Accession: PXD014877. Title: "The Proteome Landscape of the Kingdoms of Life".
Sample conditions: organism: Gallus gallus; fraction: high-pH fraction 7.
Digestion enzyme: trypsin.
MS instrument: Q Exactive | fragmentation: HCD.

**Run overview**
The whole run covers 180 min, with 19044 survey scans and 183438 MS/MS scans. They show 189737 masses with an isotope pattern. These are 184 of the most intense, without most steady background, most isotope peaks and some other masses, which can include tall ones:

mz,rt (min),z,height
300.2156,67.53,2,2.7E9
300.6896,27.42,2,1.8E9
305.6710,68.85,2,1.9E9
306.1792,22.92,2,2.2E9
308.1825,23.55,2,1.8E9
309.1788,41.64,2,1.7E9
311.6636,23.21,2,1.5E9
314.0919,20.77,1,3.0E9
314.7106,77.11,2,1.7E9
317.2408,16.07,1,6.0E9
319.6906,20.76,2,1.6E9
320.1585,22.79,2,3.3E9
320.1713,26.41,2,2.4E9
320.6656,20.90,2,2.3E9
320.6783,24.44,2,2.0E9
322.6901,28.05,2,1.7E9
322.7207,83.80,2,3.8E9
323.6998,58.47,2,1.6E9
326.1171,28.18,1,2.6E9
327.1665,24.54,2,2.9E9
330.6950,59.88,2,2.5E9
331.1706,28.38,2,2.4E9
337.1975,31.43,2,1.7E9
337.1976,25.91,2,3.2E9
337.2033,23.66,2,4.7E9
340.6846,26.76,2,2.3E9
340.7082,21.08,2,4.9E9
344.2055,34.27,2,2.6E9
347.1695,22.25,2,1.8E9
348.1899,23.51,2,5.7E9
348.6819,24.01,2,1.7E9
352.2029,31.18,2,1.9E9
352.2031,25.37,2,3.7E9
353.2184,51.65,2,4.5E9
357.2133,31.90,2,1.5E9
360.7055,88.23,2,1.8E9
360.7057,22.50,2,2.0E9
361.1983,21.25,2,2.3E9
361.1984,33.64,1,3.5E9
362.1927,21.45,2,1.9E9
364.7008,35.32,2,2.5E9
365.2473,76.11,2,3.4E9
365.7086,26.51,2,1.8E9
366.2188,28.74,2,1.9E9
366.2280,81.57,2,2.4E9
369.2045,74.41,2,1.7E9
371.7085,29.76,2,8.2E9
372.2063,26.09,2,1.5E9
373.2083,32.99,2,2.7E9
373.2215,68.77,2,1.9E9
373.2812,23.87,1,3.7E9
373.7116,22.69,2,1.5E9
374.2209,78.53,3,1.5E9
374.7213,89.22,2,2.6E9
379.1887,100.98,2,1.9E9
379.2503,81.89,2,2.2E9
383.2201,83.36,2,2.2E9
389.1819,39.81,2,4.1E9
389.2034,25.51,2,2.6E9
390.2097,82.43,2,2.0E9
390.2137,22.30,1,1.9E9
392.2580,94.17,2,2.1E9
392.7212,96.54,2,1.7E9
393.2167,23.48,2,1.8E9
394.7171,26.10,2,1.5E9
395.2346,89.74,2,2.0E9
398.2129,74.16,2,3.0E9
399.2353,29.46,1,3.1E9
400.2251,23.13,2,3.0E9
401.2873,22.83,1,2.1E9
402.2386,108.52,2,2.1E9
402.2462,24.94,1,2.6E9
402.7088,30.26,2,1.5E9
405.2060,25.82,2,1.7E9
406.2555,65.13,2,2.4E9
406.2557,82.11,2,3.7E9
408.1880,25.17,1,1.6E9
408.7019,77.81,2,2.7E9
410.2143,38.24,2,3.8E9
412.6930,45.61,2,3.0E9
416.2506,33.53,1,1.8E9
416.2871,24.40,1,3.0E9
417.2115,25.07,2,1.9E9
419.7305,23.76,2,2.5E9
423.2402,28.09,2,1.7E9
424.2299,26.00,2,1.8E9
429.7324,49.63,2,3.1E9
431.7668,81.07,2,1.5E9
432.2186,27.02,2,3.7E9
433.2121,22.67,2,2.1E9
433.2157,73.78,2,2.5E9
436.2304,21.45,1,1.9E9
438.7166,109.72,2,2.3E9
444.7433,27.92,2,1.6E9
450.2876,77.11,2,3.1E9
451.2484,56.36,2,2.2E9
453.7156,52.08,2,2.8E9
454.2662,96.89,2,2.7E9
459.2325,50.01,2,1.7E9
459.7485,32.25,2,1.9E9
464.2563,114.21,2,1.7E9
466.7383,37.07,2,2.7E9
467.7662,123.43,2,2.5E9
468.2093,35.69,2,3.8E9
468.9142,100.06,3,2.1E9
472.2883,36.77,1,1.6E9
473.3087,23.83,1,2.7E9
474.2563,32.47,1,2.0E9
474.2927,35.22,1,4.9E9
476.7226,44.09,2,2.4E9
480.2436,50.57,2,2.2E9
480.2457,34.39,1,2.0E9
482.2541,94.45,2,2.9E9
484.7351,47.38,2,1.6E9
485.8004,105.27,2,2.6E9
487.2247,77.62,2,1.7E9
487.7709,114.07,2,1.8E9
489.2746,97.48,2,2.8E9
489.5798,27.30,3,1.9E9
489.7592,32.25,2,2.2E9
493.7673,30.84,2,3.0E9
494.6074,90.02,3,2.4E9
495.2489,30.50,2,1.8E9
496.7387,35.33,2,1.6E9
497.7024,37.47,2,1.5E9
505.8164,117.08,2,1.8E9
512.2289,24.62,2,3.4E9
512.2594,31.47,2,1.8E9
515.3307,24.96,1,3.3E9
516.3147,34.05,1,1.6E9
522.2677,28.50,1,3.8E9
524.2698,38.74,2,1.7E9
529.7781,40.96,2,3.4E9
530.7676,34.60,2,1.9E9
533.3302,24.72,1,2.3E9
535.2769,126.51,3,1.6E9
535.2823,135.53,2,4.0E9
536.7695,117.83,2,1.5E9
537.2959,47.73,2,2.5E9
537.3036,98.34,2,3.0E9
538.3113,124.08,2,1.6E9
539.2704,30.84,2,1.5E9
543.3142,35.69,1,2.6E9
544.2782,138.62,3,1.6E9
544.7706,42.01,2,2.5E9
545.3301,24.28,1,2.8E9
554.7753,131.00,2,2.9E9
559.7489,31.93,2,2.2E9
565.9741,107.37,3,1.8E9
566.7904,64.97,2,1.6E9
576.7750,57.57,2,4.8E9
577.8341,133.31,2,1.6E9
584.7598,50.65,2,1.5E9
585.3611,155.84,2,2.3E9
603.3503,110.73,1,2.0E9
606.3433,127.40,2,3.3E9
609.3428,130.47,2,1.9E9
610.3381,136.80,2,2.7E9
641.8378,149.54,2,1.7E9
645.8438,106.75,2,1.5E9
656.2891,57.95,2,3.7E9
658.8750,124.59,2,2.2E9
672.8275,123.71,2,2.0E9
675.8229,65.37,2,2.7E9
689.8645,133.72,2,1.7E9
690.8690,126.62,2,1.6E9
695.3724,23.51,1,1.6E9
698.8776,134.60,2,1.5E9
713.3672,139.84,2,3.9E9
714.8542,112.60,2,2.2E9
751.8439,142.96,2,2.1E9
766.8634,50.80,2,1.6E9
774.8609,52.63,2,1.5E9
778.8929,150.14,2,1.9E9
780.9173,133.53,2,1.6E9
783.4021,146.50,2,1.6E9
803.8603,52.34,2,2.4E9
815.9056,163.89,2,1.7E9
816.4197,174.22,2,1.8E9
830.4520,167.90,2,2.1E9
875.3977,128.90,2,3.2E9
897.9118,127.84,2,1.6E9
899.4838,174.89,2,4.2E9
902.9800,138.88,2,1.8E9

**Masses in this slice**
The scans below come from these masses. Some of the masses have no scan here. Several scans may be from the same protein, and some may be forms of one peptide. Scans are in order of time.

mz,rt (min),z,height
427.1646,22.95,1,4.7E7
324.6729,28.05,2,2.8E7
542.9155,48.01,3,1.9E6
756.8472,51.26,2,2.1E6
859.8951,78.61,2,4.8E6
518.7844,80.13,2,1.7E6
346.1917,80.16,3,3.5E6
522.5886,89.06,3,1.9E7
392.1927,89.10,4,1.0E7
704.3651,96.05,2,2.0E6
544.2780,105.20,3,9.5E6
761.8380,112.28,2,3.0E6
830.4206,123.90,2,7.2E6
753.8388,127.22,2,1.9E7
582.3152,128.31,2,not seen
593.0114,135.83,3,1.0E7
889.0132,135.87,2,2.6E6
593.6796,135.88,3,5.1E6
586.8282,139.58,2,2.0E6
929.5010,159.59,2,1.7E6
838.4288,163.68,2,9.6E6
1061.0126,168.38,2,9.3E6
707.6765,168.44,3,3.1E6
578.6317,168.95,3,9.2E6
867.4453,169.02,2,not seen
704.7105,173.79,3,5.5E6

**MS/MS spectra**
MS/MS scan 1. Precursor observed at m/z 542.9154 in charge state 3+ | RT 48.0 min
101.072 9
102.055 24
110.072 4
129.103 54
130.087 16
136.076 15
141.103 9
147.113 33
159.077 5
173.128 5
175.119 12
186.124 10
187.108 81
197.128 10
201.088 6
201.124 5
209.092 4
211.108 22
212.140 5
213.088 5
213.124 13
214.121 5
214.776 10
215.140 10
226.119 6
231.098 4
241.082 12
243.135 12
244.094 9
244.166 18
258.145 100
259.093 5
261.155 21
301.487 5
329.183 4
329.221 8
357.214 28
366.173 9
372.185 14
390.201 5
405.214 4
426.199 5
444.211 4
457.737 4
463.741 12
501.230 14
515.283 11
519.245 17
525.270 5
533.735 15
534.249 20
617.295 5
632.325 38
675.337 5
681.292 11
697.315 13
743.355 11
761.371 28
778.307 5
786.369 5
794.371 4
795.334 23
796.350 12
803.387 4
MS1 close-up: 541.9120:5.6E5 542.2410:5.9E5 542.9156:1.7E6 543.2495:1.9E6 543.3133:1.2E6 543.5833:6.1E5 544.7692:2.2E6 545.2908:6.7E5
Fragment matches: 147.113 (y(1)), 261.155 (y(2)), 390.201 (y(3)), 519.245 (y(4)), 632.325 (y(5)), 761.371 (y(6)), 405.214 (b(3)), 681.292 (b(5)), 795.334 (b(6)), 129.103 (y(1)-H2O), 130.087 (y(1)-NH3), 372.185 (y(3)-H2O), 501.230 (y(4)-H2O), 743.355 (y(6)-H2O), 617.295 (b(5)-CH4SO), 778.307 (b(6)-NH3), 102.055 (Imm-E)
Candidate: KFEEM[Oxidation]NAELEENK
ID confidence: almost certain
From: E3 ubiquitin-protein ligase BRE1A (RNF20, Q5ZLS3)

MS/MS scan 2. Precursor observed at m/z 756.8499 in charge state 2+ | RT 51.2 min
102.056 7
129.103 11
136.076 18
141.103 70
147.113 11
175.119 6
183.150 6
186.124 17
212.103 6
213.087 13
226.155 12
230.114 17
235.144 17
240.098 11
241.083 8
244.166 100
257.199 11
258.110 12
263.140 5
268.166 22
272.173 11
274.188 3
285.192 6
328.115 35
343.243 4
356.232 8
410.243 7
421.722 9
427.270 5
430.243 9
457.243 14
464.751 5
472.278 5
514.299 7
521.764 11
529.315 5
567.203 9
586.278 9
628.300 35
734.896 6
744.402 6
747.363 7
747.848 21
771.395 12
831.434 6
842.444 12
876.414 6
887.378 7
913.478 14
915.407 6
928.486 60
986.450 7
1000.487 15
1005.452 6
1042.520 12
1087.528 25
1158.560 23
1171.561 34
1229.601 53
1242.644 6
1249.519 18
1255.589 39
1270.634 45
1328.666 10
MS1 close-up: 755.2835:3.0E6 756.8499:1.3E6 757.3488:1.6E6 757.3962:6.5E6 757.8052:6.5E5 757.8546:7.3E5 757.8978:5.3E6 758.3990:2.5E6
Fragment matches: 175.119 (y(1)), 272.173 (y(2)), 430.243 (y(4)), 529.315 (y(5)), 744.402 (y(7)), 831.434 (y(8)), 928.486 (y(9)), 464.751 (y(9)²⁺), 1255.589 (y(12)), 628.300 (y(12)²⁺), 258.110 (b(2)), 240.098 (b(2)-H2O), 241.083 (b(2)-NH3), 567.203 (b(5)-H2O), 230.114 (a(2)), 747.848 (precursor-H2O²⁺), 328.115 (int. PDD), 102.056 (Imm-E)
Candidate: QEPDDPSSQVSAPR
ID confidence: almost certain
From: E3 ubiquitin-protein ligase BRE1A (RNF20, Q5ZLS3)

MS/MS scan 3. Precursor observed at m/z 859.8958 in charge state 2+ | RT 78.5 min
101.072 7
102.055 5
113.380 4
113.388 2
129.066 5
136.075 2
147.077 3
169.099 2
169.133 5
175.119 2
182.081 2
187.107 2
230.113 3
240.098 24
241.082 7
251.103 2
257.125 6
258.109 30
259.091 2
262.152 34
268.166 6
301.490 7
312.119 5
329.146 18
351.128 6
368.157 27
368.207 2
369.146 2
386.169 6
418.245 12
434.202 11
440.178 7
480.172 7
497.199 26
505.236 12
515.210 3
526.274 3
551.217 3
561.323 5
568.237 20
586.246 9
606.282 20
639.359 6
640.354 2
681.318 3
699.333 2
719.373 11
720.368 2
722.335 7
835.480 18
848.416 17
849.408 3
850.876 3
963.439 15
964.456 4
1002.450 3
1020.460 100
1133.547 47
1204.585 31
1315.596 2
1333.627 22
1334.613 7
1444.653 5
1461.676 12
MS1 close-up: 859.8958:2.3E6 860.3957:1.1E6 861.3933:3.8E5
Fragment matches: 175.119 (y(1)), 262.152 (y(2)), 434.202 (y(4)), 505.236 (y(5)), 606.282 (y(6)), 719.373 (y(7)), 848.416 (y(8)), 963.439 (y(9)), 1020.460 (y(10)), 1133.547 (y(11)), 1204.585 (y(12)), 1333.627 (y(13)), 1461.676 (y(14)), 258.109 (b(2)), 386.169 (b(3)), 515.210 (b(4)), 586.246 (b(5)), 699.333 (b(6)), 1002.450 (y(10)-H2O), 1444.653 (y(14)-NH3), 722.335 (y(14)-H2O²⁺), 240.098 (b(2)-H2O), 241.082 (b(2)-NH3), 368.157 (b(3)-H2O), 497.199 (b(4)-H2O), 568.237 (b(5)-H2O), 681.318 (b(6)-H2O), 102.055 (a(1)), 230.113 (a(2)), 129.066 (int. AG), 257.125 (int. QQ), 329.146 (int. QEA), 101.072 (Imm-Q)
Candidate: EQQEALGDELTAGDSR
ID confidence: almost certain
From: Piezo type mechanosensitive ion channel component 1 (Er blood group) (PIEZO1, A0A8V0XUA2)

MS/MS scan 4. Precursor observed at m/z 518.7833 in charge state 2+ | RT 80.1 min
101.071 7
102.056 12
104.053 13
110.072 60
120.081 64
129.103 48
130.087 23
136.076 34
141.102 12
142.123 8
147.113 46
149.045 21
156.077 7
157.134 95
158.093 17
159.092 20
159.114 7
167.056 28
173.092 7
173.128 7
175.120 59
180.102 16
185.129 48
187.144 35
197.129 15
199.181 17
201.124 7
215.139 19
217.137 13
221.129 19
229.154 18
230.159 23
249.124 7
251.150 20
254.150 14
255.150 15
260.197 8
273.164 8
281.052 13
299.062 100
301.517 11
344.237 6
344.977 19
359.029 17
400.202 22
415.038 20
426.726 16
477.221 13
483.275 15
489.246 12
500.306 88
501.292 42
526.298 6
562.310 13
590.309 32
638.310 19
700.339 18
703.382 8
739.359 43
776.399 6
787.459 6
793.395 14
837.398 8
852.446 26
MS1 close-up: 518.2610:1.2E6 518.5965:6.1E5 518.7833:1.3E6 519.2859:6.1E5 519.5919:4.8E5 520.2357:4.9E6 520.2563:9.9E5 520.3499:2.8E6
Fragment matches: 400.202 (y(3)), 638.310 (y(5)), 739.359 (y(6)), 852.446 (y(7)), 426.726 (y(7)²⁺), 185.129 (b(2)), 500.306 (b(5)), 157.134 (a(2)), 477.221 (int. TTHH), 104.053 (Imm-M), 110.072 (Imm-H)
Candidate: ALITTHHLM
ID confidence: almost certain
From: Phosphatidylinositol-binding clathrin assembly protein (PICALML, A0A8V0YM69)

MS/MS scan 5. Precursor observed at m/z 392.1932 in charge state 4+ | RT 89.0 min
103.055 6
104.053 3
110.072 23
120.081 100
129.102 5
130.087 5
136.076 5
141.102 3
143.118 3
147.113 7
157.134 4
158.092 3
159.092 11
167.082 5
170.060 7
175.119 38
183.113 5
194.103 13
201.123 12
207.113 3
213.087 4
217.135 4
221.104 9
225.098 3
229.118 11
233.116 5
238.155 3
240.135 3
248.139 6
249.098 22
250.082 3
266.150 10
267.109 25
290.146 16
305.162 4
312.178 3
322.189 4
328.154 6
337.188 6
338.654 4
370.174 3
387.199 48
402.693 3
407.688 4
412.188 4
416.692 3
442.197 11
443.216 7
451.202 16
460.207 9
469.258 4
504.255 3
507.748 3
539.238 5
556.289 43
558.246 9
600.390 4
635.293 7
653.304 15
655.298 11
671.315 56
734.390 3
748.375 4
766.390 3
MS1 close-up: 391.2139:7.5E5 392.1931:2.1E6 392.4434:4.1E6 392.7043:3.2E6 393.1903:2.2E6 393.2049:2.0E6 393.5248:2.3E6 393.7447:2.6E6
Fragment matches: 175.119 (y(1)), 290.146 (y(2)), 387.199 (y(3)), 194.103 (y(3)²⁺), 734.390 (y(6)), 267.109 (b(2)), 416.692 (b(7)²⁺), 460.207 (b(8)²⁺), 158.092 (y(1)-NH3), 370.174 (y(3)-NH3), 249.098 (b(2)-H2O), 407.688 (b(7)-H2O²⁺), 451.202 (b(8)-H2O²⁺), 507.748 (b(9)-H2O²⁺), 183.113 (int. SL-H2O), 201.123 (int. SL), 213.087 (int. PD), 225.098 (int. SH), 653.304 (int. PFPSHS), 110.072 (Imm-H), 120.081 (Imm-F)
Candidate: EHPFPSHSLFPDR
ID confidence: almost certain
From: N-terminal asparagine amidase (NTAN1, A0A8V0ZDF7)

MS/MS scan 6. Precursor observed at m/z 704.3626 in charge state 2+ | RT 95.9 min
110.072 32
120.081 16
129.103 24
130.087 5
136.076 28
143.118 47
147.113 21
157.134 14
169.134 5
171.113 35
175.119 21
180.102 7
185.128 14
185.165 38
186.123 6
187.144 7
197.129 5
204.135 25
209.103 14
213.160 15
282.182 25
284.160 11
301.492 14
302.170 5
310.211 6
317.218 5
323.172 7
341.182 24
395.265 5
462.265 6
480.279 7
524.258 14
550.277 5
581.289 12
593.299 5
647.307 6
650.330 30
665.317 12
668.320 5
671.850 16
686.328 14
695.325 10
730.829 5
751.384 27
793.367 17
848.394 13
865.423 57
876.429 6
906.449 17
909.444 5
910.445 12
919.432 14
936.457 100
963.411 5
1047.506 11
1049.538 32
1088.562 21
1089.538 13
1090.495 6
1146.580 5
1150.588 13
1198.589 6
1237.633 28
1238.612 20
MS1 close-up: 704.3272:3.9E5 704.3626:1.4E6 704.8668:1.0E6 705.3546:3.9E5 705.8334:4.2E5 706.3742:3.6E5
Fragment matches: 175.119 (y(1)), 462.265 (y(4)), 593.299 (y(5)), 650.330 (y(6)), 751.384 (y(7)), 865.423 (y(8)), 936.457 (y(9)), 1049.538 (y(10)), 1150.588 (y(11)), 1237.633 (y(12)), 171.113 (b(2)), 1146.580 (b(12)), 848.394 (y(8)-NH3), 919.432 (y(9)-NH3), 341.182 (b(4)-H2O), 143.118 (a(2)), 157.134 (int. LA-CO), 185.128 (int. LA), 284.160 (int. STL-H2O), 302.170 (int. STL)
Candidate: AVSTLANTGMSLSR
ID confidence: highly likely
From: Phosphatidylinositol-binding clathrin assembly protein (PICALML, A0A8V0YM69)

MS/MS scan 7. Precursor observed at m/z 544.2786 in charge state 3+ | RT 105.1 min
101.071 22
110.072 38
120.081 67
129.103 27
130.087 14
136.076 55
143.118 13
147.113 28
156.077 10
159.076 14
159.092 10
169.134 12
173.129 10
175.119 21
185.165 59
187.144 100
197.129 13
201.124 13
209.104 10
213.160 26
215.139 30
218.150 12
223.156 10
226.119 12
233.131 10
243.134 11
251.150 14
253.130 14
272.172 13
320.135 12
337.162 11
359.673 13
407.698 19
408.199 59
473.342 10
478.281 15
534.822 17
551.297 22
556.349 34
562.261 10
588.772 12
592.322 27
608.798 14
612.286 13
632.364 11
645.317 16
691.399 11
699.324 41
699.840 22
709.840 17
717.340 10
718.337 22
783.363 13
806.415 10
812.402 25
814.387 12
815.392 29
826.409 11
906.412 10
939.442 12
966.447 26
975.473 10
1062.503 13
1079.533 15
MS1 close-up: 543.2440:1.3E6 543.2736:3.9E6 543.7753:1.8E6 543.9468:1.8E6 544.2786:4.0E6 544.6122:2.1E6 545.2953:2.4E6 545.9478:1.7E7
Fragment matches: 175.119 (y(1)), 612.286 (y(5)), 699.324 (y(6)), 812.402 (y(7)), 975.473 (y(8)), 1062.503 (y(9)), 588.772 (y(10)²⁺), 645.317 (y(11)²⁺), 709.840 (y(12)²⁺), 213.160 (b(2)), 185.165 (a(2)), 110.072 (Imm-H), 136.076 (Imm-Y)
Candidate: VLELNSYLSHENGR
ID confidence: almost certain
From: E3 ubiquitin-protein ligase BRE1A (RNF20, Q5ZLS3)
Apparently also in the isolation window: TLQAHIC[Carbamidomethyl]DVNGFVR, 3+, precursor 543.94. Ions: 215.139 (b(2)), 478.281 (y(4)), 551.297 (b(5)), 592.322 (y(5)), 806.415 (y(7)), 939.442 (b(8)), 966.447 (y(8)), 1079.533 (y(9))

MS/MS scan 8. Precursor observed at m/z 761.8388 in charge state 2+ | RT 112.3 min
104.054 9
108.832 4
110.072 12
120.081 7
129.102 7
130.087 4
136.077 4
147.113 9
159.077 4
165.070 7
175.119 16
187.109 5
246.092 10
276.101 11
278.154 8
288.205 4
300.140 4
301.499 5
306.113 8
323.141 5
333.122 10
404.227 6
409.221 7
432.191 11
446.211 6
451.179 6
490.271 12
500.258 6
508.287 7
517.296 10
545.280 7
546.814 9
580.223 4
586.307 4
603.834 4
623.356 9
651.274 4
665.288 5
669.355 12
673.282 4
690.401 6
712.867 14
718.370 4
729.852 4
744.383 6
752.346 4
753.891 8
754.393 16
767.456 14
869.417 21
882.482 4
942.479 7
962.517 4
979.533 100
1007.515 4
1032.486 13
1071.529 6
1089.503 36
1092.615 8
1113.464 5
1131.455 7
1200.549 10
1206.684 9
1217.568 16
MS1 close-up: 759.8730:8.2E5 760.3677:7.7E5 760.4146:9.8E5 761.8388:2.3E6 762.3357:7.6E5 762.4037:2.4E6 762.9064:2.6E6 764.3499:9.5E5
Fragment matches: 175.119 (y(1)), 288.205 (y(2)), 623.356 (y(5)), 754.393 (y(6)), 869.417 (y(7)), 1032.486 (y(8)), 1089.503 (y(9)), 1217.568 (y(10)), 159.077 (b(2)), 306.113 (b(3)), 1200.549 (y(10)-NH3), 333.122 (int. M[Oxidation]QG), 104.054 (Imm-M), 120.081 (Imm-F), 136.077 (Imm-Y)
Candidate: SAM[Oxidation]QGYDMSTFIR
ID confidence: almost certain
From: Phosphatidylinositol-binding clathrin assembly protein (PICALML, A0A8V0YM69)
Apparently also in the isolation window: VSMNLPDHIITQR, 2+, precursor 762.40. Ions: 187.109 (b(2)), 404.227 (y(3)), 432.191 (b(4)), 545.280 (b(5)), 767.456 (y(6)), 882.482 (y(7)), 979.533 (y(8)), 1092.615 (y(9))

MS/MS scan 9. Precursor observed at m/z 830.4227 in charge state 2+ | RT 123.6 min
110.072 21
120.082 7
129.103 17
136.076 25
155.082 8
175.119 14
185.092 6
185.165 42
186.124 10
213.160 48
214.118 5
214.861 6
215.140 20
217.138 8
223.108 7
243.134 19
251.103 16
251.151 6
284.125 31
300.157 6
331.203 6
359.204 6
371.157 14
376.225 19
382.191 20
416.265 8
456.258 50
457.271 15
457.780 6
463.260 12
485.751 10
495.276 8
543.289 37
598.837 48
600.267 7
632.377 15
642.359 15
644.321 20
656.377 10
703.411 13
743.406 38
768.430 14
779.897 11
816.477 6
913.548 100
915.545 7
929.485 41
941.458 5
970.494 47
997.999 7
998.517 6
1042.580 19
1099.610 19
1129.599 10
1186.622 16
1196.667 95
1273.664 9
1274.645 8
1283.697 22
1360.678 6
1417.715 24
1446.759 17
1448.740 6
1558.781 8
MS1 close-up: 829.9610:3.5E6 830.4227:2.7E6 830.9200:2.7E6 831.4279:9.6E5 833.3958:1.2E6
Fragment matches: 175.119 (y(1)), 359.204 (y(3)), 456.258 (y(4)), 543.289 (y(5)), 656.377 (y(6)), 743.406 (y(7)), 929.485 (y(8)), 1042.580 (y(9)), 1129.599 (y(10)), 1186.622 (y(11)), 1273.664 (y(12)), 1360.678 (y(13)), 1417.715 (y(14)), 243.134 (b(2)), 300.157 (b(3)), 600.267 (b(7)-H2O), 215.140 (a(2))
Candidate: IEGSSGSLWSISPPSR
ID confidence: almost certain
From: Piezo type mechanosensitive ion channel component 1 (Er blood group) (PIEZO1, A0A8V0XUA2)
Apparently also in the isolation window: VIYSPGEPLAGTVTVR, 2+, precursor 829.96. Ions: 213.160 (b(2)), 376.225 (b(3)), 632.377 (y(6)), 703.411 (y(7)), 913.548 (y(9)), 1099.610 (y(11)), 1196.667 (y(12)), 1283.697 (y(13)), 1446.759 (y(14))

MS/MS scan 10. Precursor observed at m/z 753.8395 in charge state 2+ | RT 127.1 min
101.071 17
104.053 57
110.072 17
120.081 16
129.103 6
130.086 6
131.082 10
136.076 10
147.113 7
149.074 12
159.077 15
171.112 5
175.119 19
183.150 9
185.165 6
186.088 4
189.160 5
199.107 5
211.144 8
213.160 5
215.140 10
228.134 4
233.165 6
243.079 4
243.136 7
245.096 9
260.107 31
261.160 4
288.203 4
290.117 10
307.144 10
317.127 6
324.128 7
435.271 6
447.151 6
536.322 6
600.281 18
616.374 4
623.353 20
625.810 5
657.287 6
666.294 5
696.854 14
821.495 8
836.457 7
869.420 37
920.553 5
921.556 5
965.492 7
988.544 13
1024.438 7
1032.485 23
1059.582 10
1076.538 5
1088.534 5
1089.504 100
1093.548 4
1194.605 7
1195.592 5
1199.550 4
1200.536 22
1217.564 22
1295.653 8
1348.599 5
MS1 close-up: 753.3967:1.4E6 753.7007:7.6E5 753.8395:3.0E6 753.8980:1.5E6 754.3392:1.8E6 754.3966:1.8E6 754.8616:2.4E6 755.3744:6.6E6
Against scan 8, the neutral mass is about 16.00 Da lighter. The peaks in common include that scan's b(2), y(1), y(2), y(5), y(7), y(8), y(9) and y(10). Shifted by that mass: scan 8's b(3) to 290.117.
Fragment matches: 175.119 (y(1)), 288.203 (y(2)), 435.271 (y(3)), 536.322 (y(4)), 623.353 (y(5)), 869.420 (y(7)), 1032.485 (y(8)), 1089.504 (y(9)), 1217.564 (y(10)), 1348.599 (y(11)), 159.077 (b(2)), 290.117 (b(3)), 1199.550 (y(10)-H2O), 1200.536 (y(10)-NH3), 600.281 (y(10)-H2O²⁺), 666.294 (y(11)-NH3²⁺), 131.082 (a(2)), 186.088 (int. QG), 233.165 (int. FI-CO), 260.107 (int. MQ), 261.160 (int. FI), 317.127 (int. MQG), 101.071 (Imm-Q), 104.053 (Imm-M), 120.081 (Imm-F), 136.076 (Imm-Y)
Candidate: SAMQGYDMSTFIR
ID confidence: almost certain
From: Phosphatidylinositol-binding clathrin assembly protein (PICALML, A0A8V0YM69)

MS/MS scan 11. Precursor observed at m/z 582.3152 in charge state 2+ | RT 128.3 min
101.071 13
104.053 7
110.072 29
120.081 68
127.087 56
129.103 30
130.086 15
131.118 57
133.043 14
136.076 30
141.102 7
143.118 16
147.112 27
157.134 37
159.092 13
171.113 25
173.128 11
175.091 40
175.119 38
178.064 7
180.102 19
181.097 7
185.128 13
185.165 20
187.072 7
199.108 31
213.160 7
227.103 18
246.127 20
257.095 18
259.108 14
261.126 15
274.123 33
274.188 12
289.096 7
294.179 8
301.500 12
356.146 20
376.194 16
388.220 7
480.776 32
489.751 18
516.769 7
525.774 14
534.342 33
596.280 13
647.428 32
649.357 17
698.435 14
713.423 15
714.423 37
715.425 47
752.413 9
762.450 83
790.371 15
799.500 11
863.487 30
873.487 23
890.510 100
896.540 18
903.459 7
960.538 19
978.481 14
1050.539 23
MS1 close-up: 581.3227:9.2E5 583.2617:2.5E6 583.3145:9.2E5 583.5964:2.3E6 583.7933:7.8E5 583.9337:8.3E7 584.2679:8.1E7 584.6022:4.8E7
Fragment matches: 175.119 (y(1)), 274.188 (y(2)), 534.342 (y(4)), 647.428 (y(5)), 762.450 (y(6)), 890.510 (y(7)), 1050.539 (y(8)), 525.774 (y(8)²⁺), 274.123 (b(2)), 873.487 (y(7)-NH3), 516.769 (y(8)-H2O²⁺), 246.127 (a(2)), 101.071 (Imm-Q), 120.081 (Imm-F), 133.043 (Imm-C(cam))
Candidate: LC[Carbamidomethyl]QDIFLVR
ID confidence: almost certain
From: Piezo type mechanosensitive ion channel component 1 (Er blood group) (PIEZO1, A0A8V0XUA2)

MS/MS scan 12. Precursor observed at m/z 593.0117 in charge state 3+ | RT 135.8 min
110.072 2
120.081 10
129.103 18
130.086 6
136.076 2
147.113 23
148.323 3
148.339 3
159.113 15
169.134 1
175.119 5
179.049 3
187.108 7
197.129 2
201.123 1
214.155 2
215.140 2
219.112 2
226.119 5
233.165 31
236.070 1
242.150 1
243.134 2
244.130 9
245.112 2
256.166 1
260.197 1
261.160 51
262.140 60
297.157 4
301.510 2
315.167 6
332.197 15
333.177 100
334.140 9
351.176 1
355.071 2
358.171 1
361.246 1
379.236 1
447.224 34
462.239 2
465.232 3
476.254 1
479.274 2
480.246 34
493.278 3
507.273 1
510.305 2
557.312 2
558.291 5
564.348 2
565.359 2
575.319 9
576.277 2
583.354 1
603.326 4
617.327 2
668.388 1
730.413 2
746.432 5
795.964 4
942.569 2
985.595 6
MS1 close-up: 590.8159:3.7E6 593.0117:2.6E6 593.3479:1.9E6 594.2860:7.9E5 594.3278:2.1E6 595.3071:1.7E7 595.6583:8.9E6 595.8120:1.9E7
Fragment matches: 147.113 (y(1)), 260.197 (y(2)), 361.246 (y(3)), 985.595 (y(9)), 668.388 (y(12)²⁺), 746.432 (y(14)²⁺), 795.964 (y(15)²⁺), 187.108 (b(2)), 129.103 (y(1)-H2O), 130.086 (y(1)-NH3), 493.278 (b(10)-NH3²⁺), 159.113 (a(2)), 110.072 (Imm-H)
Candidate: SVVGVVNHPIDVTVTLK
ID confidence: highly likely
From: Piezo type mechanosensitive ion channel component 1 (Er blood group) (PIEZO1, A0A8V0XUA2)

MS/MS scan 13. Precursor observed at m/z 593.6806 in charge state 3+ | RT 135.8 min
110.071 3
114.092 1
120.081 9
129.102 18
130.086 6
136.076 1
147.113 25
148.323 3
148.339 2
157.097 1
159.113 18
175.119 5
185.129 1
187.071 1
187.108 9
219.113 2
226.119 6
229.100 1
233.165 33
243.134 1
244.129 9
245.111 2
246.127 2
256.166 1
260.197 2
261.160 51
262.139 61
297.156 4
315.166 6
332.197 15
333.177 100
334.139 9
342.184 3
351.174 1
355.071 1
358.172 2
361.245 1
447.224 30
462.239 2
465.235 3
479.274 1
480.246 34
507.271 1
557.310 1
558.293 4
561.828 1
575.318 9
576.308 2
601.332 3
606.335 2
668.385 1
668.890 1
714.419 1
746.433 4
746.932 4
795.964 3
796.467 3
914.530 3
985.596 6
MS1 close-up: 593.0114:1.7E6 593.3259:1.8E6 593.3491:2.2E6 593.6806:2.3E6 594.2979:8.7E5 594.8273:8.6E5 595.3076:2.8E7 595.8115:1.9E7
Fragment matches: 147.113 (y(1)), 260.197 (y(2)), 361.245 (y(3)), 985.596 (y(9)), 561.828 (y(10)²⁺), 668.385 (y(12)²⁺), 746.433 (y(14)²⁺), 795.964 (y(15)²⁺), 187.108 (b(2)), 129.102 (y(1)-H2O), 130.086 (y(1)-NH3), 159.113 (a(2)), 110.071 (Imm-H), 668.890 (y(12)²⁺ M+1), 746.932 (y(14)²⁺ M+1), 796.467 (y(15)²⁺ M+1)
Candidate: SVVGVVNHPIDVTVTLK with an M+2 precursor
ID confidence: highly likely
From: Piezo type mechanosensitive ion channel component 1 (Er blood group) (PIEZO1, A0A8V0XUA2)

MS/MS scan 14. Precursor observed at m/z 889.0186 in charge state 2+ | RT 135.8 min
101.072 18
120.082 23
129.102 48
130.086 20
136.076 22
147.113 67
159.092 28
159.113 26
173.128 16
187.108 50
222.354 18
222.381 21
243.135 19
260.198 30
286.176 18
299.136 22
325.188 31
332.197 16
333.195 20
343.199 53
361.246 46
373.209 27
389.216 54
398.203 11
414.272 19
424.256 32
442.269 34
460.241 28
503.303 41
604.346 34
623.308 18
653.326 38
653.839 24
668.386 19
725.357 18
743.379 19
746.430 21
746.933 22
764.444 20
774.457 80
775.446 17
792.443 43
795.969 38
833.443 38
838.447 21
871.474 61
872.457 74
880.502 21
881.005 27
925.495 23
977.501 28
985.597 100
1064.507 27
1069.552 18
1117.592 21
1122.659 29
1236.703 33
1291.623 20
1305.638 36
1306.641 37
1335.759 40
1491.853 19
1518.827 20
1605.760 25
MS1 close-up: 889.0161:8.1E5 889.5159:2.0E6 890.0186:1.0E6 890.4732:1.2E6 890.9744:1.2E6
Same neutral mass as scan 12, in a different charge state and at about the same time. The peaks in common include that scan's b(2), y(1), y(2), y(3), y(9), y(12)²⁺, y(14)²⁺ and y(15)²⁺.
Fragment matches: 147.113 (y(1)), 260.198 (y(2)), 361.246 (y(3)), 775.446 (y(7)), 985.597 (y(9)), 1122.659 (y(10)), 1236.703 (y(11)), 1335.759 (y(12)), 668.386 (y(12)²⁺), 1491.853 (y(14)), 746.430 (y(14)²⁺), 795.969 (y(15)²⁺), 187.108 (b(2)), 286.176 (b(3)), 343.199 (b(4)), 442.269 (b(5)), 792.443 (b(8)), 1117.592 (b(11)), 129.102 (y(1)-H2O), 130.086 (y(1)-NH3), 325.188 (b(4)-H2O), 424.256 (b(5)-H2O), 871.474 (b(9)-H2O), 872.457 (b(9)-NH3), 159.113 (a(2)), 414.272 (a(5)), 764.444 (a(8)), 880.502 (precursor-NH3²⁺), 746.933 (y(14)²⁺ M+1), 881.005 (precursor-NH3²⁺ M+1)
Candidate: SVVGVVNHPIDVTVTLK
ID confidence: almost certain
From: Piezo type mechanosensitive ion channel component 1 (Er blood group) (PIEZO1, A0A8V0XUA2)

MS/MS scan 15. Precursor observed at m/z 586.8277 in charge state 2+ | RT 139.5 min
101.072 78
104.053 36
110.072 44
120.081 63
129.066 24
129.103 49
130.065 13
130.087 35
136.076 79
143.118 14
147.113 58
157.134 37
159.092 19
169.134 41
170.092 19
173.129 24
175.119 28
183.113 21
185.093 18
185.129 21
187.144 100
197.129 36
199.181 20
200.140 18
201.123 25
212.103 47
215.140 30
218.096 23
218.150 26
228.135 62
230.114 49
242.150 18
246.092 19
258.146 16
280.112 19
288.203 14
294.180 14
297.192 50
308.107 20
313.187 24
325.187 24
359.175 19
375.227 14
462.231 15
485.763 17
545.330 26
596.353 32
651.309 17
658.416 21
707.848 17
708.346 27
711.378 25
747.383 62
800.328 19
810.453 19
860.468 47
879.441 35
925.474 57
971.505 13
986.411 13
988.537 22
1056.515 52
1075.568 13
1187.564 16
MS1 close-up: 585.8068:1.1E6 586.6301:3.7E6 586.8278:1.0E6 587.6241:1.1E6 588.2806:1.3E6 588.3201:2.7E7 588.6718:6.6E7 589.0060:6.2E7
Fragment matches: 175.119 (y(1)), 288.203 (y(2)), 747.383 (y(6)), 860.468 (y(7)), 185.129 (b(2)), 313.187 (b(3)), 971.505 (y(8)-NH3), 485.763 (y(8)-H2O²⁺), 157.134 (a(2)), 101.072 (Imm-Q)
Candidate: ALQLGC[Carbamidomethyl]LELR
ID confidence: about even
Lower-ranked matches: ALQLGC[Carbamidomethyl]LEIR, about even
From: Protein-tyrosine kinase 2-beta (PTK2B, A0A8V0XZ82), if the peptide is right

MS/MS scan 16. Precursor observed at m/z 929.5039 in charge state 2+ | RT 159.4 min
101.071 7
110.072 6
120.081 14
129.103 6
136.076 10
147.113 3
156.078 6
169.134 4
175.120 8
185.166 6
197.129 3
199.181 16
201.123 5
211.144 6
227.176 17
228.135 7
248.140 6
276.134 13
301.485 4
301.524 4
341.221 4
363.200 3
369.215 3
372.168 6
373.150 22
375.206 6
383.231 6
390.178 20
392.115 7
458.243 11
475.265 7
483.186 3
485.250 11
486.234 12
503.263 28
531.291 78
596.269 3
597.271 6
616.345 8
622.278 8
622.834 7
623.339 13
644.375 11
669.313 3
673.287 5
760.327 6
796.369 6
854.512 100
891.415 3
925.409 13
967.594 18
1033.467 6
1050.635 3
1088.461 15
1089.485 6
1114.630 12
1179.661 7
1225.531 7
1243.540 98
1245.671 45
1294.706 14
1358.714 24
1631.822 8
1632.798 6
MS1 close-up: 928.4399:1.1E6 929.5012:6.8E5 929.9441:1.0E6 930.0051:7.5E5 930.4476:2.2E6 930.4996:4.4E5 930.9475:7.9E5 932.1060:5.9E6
Fragment matches: 175.120 (y(1)), 363.200 (y(3)), 531.291 (y(5)), 644.375 (y(6)), 854.512 (y(8)), 967.594 (y(9)), 1114.630 (y(10)), 1358.714 (y(12)), 1631.822 (y(15)), 227.176 (b(2)), 891.415 (b(8)), 1050.635 (y(10)-CH4SO), 1294.706 (y(12)-CH4SO), 383.231 (b(4)-H2O), 199.181 (a(2)), 392.115 (int. DEM[Oxidation])
Candidate: LISSVDEM[Oxidation]LPLLPATSR
ID confidence: almost certain
From: Protein-tyrosine kinase 2-beta (PTK2B, A0A8V0XZ82)

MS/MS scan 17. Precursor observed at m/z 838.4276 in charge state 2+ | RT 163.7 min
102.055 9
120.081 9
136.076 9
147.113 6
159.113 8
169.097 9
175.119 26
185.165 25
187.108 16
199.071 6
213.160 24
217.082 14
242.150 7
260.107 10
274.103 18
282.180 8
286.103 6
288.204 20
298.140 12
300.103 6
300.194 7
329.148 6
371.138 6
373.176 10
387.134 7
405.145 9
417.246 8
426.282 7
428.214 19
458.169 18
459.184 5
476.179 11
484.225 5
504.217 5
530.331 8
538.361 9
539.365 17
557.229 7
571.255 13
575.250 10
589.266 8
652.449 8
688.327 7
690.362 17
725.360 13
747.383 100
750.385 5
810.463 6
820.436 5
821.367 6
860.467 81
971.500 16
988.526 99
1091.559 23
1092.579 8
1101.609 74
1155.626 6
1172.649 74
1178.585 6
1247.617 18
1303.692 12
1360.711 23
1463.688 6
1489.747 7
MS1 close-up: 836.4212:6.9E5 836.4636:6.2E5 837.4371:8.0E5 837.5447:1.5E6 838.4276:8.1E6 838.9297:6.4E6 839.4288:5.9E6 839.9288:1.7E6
Fragment matches: 175.119 (y(1)), 288.204 (y(2)), 417.246 (y(3)), 530.331 (y(4)), 690.362 (y(5)), 747.383 (y(6)), 860.467 (y(7)), 988.526 (y(8)), 1101.609 (y(9)), 1172.649 (y(10)), 1303.692 (y(11)), 1360.711 (y(12)), 1489.747 (y(13)), 187.108 (b(2)), 373.176 (b(4)), 504.217 (b(5)), 575.250 (b(6)), 971.500 (y(8)-NH3), 1155.626 (y(10)-NH3), 169.097 (b(2)-H2O), 298.140 (b(3)-H2O), 159.113 (a(2)), 199.071 (int. SE-H2O), 217.082 (int. SE), 242.150 (int. LQ), 260.107 (int. GMA), 274.103 (int. SEG), 405.145 (int. SEGM), 102.055 (Imm-E)
Candidate: VSEGMALQLGC[Carbamidomethyl]LELR
ID confidence: almost certain
From: Protein-tyrosine kinase 2-beta (PTK2B, A0A8V0XZ82)

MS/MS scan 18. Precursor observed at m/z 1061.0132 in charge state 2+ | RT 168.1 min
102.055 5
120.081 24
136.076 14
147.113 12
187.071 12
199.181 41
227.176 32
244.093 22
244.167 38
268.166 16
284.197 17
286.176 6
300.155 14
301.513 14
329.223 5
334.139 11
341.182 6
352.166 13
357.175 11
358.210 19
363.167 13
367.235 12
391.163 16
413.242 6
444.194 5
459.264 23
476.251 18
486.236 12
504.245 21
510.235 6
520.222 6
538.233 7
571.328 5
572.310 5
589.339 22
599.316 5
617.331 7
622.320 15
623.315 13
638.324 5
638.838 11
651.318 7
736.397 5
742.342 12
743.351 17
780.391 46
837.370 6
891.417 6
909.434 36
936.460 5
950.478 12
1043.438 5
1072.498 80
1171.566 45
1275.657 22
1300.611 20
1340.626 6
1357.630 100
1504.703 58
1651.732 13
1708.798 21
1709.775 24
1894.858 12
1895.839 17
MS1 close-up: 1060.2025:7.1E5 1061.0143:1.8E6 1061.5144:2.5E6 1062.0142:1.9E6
Fragment matches: 147.113 (y(1)), 244.167 (y(2)), 358.210 (y(3)), 459.264 (y(4)), 622.320 (y(5)), 780.391 (y(7)), 909.434 (y(8)), 1072.498 (y(9)), 1171.566 (y(10)), 1300.611 (y(11)), 1357.630 (y(12)), 1504.703 (y(13)), 1708.798 (y(15)), 1894.858 (y(17)), 227.176 (b(2)), 284.197 (b(3)), 413.242 (b(4)), 617.331 (b(6)), 341.182 (y(3)-NH3), 891.417 (y(8)-H2O), 599.316 (b(6)-H2O), 199.181 (a(2)), 589.339 (a(6)), 187.071 (int. GE), 244.093 (int. GEG), 300.155 (int. LGE), 334.139 (int. EGF), 352.166 (int. GFF), 391.163 (int. GEGF), 102.055 (Imm-E), 120.081 (Imm-F), 136.076 (Imm-Y)
Candidate: ILGEGFFGEVYEGTYTNPK
ID confidence: almost certain
From: Protein-tyrosine kinase 2-beta (PTK2B, A0A8V0XZ82)

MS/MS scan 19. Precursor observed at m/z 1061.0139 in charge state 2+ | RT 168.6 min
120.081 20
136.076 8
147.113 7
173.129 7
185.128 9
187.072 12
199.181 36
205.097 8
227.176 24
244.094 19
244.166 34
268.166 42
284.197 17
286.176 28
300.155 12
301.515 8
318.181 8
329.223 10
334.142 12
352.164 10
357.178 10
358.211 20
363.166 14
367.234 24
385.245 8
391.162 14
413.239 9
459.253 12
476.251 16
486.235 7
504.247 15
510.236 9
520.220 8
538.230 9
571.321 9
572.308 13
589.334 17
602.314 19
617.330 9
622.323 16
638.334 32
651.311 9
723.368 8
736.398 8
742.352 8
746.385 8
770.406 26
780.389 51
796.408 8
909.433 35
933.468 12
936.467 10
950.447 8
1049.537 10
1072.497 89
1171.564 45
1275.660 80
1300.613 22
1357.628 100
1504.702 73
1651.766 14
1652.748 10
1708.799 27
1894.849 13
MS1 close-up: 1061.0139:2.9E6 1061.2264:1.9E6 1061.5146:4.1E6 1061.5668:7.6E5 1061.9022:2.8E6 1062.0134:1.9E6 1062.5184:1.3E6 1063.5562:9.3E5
Same precursor as scan 18. Recurring here: that scan's y(8), y(9), y(10), y(11), y(12), y(13), y(15) and y(17).
Fragment matches: 147.113 (y(1)), 244.166 (y(2)), 358.211 (y(3)), 459.253 (y(4)), 622.323 (y(5)), 723.368 (y(6)), 780.389 (y(7)), 909.433 (y(8)), 1072.497 (y(9)), 1171.564 (y(10)), 1300.613 (y(11)), 1357.628 (y(12)), 1504.702 (y(13)), 1651.766 (y(14)), 1708.799 (y(15)), 1894.849 (y(17)), 227.176 (b(2)), 284.197 (b(3)), 413.239 (b(4)), 617.330 (b(6)), 1049.537 (b(10)), 746.385 (b(7)-H2O), 199.181 (a(2)), 385.245 (a(4)), 589.334 (a(6)), 187.072 (int. GE), 205.097 (int. GF), 244.094 (int. GEG), 300.155 (int. LGE), 334.142 (int. EGF), 352.164 (int. GFF), 357.178 (int. LGEG), 391.162 (int. GEGF), 120.081 (Imm-F), 136.076 (Imm-Y)
Candidate: ILGEGFFGEVYEGTYTNPK
ID confidence: almost certain
From: Protein-tyrosine kinase 2-beta (PTK2B, A0A8V0XZ82)

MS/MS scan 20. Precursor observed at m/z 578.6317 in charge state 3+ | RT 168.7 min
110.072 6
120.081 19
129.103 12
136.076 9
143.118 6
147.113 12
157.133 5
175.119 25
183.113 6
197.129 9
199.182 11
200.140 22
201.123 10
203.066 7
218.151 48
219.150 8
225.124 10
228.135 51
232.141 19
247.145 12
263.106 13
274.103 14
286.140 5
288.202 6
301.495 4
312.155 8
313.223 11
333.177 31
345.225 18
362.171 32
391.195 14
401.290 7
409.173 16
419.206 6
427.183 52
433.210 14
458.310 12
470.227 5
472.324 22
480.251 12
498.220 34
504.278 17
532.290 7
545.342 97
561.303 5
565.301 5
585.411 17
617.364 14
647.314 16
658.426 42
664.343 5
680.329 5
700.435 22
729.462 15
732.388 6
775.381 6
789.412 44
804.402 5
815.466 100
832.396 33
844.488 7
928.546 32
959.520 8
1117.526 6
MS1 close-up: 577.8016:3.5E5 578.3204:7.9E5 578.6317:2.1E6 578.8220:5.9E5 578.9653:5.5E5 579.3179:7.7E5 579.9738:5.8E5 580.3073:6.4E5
Fragment matches: 175.119 (y(1)), 391.195 (y(3)), 504.278 (y(4)), 617.364 (y(5)), 732.388 (y(6)), 789.412 (y(7)), 959.520 (y(9)), 419.206 (b(3)), 532.290 (b(4)), 647.314 (b(5)), 775.381 (b(6)), 832.396 (b(7)), 1117.526 (b(10)), 804.402 (a(7)), 120.081 (Imm-F)
Candidate: RFDLDQGLGDLLSER
ID confidence: almost certain
From: E3 ubiquitin-protein ligase BRE1A (RNF20, Q5ZLS3)
Apparently also in the isolation window: GGLIDDIALIR, 2+, precursor 578.34. Ions: 228.135 (b(3)), 288.202 (y(2)), 401.290 (y(3)), 472.324 (y(4)), 585.411 (y(5)), 700.435 (y(6)), 815.466 (y(7)), 928.546 (y(8))

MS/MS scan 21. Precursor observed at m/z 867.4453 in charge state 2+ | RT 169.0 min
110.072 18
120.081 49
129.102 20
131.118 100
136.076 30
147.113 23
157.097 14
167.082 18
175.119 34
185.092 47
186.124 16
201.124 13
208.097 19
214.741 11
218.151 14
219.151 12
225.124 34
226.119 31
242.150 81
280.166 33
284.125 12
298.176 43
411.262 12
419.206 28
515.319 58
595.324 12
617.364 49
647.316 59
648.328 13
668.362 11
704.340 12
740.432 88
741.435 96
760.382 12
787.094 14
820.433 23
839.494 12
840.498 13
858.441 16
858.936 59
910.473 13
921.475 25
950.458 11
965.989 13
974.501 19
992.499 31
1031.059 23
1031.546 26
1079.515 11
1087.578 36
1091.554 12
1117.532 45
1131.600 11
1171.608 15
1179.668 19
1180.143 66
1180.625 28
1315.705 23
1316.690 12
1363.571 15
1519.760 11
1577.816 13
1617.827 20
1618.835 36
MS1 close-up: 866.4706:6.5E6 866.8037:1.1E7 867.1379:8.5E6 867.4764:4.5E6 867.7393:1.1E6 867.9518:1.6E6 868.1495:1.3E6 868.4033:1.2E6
The same neutral mass as scan 20, at another charge and at about the same time. Shared peaks include that scan's b(3), b(5), b(10), y(1) and y(5).
Fragment matches: 175.119 (y(1)), 617.364 (y(5)), 1087.578 (y(10)), 1315.705 (y(12)), 419.206 (b(3)), 647.316 (b(5)), 1117.532 (b(10)), 858.441 (precursor-H2O²⁺), 858.936 (precursor-NH3²⁺), 120.081 (Imm-F)
Candidate: RFDLDQGLGDLLSER
ID confidence: highly likely
From: E3 ubiquitin-protein ligase BRE1A (RNF20, Q5ZLS3)

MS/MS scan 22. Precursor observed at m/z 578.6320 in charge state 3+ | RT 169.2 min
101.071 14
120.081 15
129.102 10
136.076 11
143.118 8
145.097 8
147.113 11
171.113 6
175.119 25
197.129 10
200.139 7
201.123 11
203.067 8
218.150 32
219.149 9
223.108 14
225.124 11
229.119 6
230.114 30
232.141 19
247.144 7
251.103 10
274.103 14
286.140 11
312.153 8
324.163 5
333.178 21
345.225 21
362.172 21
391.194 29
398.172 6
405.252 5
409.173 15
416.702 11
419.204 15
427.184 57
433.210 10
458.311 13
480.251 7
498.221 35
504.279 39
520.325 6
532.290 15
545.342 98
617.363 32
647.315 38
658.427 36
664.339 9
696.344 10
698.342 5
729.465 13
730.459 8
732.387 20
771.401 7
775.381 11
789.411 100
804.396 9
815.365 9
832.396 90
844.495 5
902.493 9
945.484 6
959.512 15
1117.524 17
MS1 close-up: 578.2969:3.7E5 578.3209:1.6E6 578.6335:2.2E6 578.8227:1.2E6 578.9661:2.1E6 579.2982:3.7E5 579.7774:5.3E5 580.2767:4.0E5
Same precursor as scan 20. Recurring here: scan 20's b(10), y(1), y(3), y(4), y(5), y(6), y(7) and y(9).
Fragment matches: 175.119 (y(1)), 391.194 (y(3)), 504.279 (y(4)), 617.363 (y(5)), 732.387 (y(6)), 789.411 (y(7)), 902.493 (y(8)), 959.512 (y(9)), 419.204 (b(3)), 532.290 (b(4)), 647.315 (b(5)), 324.163 (b(5)²⁺), 775.381 (b(6)), 832.396 (b(7)), 416.702 (b(7)²⁺), 945.484 (b(8)), 1117.524 (b(10)), 771.401 (y(7)-H2O), 815.365 (b(7)-NH3), 804.396 (a(7)), 143.118 (int. GL-CO), 171.113 (int. GL), 201.123 (int. LS), 229.119 (int. DL), 286.140 (int. LGD), 101.071 (Imm-Q), 120.081 (Imm-F)
Candidate: RFDLDQGLGDLLSER
ID confidence: almost certain
From: E3 ubiquitin-protein ligase BRE1A (RNF20, Q5ZLS3)

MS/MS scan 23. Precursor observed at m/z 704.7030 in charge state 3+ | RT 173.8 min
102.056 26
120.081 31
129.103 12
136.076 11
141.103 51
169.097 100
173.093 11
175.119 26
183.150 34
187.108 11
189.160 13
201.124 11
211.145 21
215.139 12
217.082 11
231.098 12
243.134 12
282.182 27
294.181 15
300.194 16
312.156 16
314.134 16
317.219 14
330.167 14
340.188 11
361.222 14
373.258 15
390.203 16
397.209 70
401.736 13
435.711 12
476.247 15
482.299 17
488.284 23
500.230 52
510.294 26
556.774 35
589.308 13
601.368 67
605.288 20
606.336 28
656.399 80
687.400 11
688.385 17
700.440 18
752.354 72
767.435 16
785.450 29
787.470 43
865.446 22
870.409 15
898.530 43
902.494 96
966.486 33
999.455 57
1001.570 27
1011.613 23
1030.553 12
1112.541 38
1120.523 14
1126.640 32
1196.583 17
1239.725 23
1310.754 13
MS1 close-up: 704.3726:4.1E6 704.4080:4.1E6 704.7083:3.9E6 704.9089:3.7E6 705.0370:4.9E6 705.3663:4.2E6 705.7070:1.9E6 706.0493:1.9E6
Fragment matches: 175.119 (y(1)), 361.222 (y(3)), 476.247 (y(4)), 605.288 (y(5)), 752.354 (y(6)), 865.446 (y(7)), 966.486 (y(8)), 1196.583 (y(10)), 606.336 (b(5)), 401.736 (b(7)²⁺), 589.308 (b(5)-NH3), 687.400 (b(6)-H2O), 688.385 (b(6)-NH3), 898.530 (b(8)-NH3), 390.203 (int. IFE), 102.056 (Imm-E), 120.081 (Imm-F)
Candidate: QHQLVVPITETIFEDVSR with an M+1 precursor
ID confidence: highly likely
From: Piezo type mechanosensitive ion channel component 1 (Er blood group) (PIEZO1, A0A8V0XUA2)

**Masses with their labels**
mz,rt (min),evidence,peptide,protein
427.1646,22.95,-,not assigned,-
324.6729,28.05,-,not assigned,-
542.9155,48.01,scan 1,KFEEM[Oxidation]NAELEENK,RNF20
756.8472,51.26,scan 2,QEPDDPSSQVSAPR,RNF20
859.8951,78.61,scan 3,EQQEALGDELTAGDSR,PIEZO1
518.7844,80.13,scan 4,ALITTHHLM,PICALML
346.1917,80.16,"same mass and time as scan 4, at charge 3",ALITTHHLM,PICALML
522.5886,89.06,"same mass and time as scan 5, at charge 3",EHPFPSHSLFPDR,NTAN1
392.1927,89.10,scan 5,EHPFPSHSLFPDR,NTAN1
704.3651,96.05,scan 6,AVSTLANTGMSLSR,PICALML
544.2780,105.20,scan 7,VLELNSYLSHENGR,RNF20
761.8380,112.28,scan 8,SAM[Oxidation]QGYDMSTFIR,PICALML
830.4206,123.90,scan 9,IEGSSGSLWSISPPSR,PIEZO1
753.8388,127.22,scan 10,SAMQGYDMSTFIR,PICALML
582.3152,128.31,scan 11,LC[Carbamidomethyl]QDIFLVR,PIEZO1
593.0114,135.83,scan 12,SVVGVVNHPIDVTVTLK,PIEZO1
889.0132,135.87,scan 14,SVVGVVNHPIDVTVTLK,PIEZO1
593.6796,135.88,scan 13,SVVGVVNHPIDVTVTLK with an M+2 precursor,PIEZO1
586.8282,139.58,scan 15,ALQLGC[Carbamidomethyl]LELR (only a guess),"PTK2B, if the peptide is right"
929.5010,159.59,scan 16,LISSVDEM[Oxidation]LPLLPATSR,PTK2B
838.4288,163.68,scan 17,VSEGMALQLGC[Carbamidomethyl]LELR,PTK2B
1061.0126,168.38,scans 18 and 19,ILGEGFFGEVYEGTYTNPK,PTK2B
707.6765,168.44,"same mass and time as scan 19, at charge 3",ILGEGFFGEVYEGTYTNPK,PTK2B
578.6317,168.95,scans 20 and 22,RFDLDQGLGDLLSER,RNF20
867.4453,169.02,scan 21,RFDLDQGLGDLLSER,RNF20
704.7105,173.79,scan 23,QHQLVVPITETIFEDVSR with an M+1 precursor,PIEZO1

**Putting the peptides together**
- Scans 1, 2, 7, 20, 21 and 22: 4 peptides of E3 ubiquitin-protein ligase BRE1A (RNF20, Q5ZLS3). These scans cover residues 110-124, 218-231, 324-336 and 538-551 of its 984 residues.
- Scans 3, 9, 11, 12, 13, 14 and 23: 5 peptides of Piezo type mechanosensitive ion channel component 1 (Er blood group) (PIEZO1, A0A8V0XUA2). These scans cover residues 924-941, 1427-1442, 2165-2181, 2236-2251 and 2450-2458 of its 2491 residues.
- Scans 4, 6, 8 and 10: 3 peptides of Phosphatidylinositol-binding clathrin assembly protein (PICALML, A0A8V0YM69). These scans cover residues 78-86, 113-125 and 307-320 of its 675 residues.
- Scans 16, 17, 18 and 19: 3 peptides of Protein-tyrosine kinase 2-beta (PTK2B, A0A8V0XZ82). These scans cover residues 253-267, 514-532 and 1007-1023 of its 1096 residues. Scan 15 may belong here too.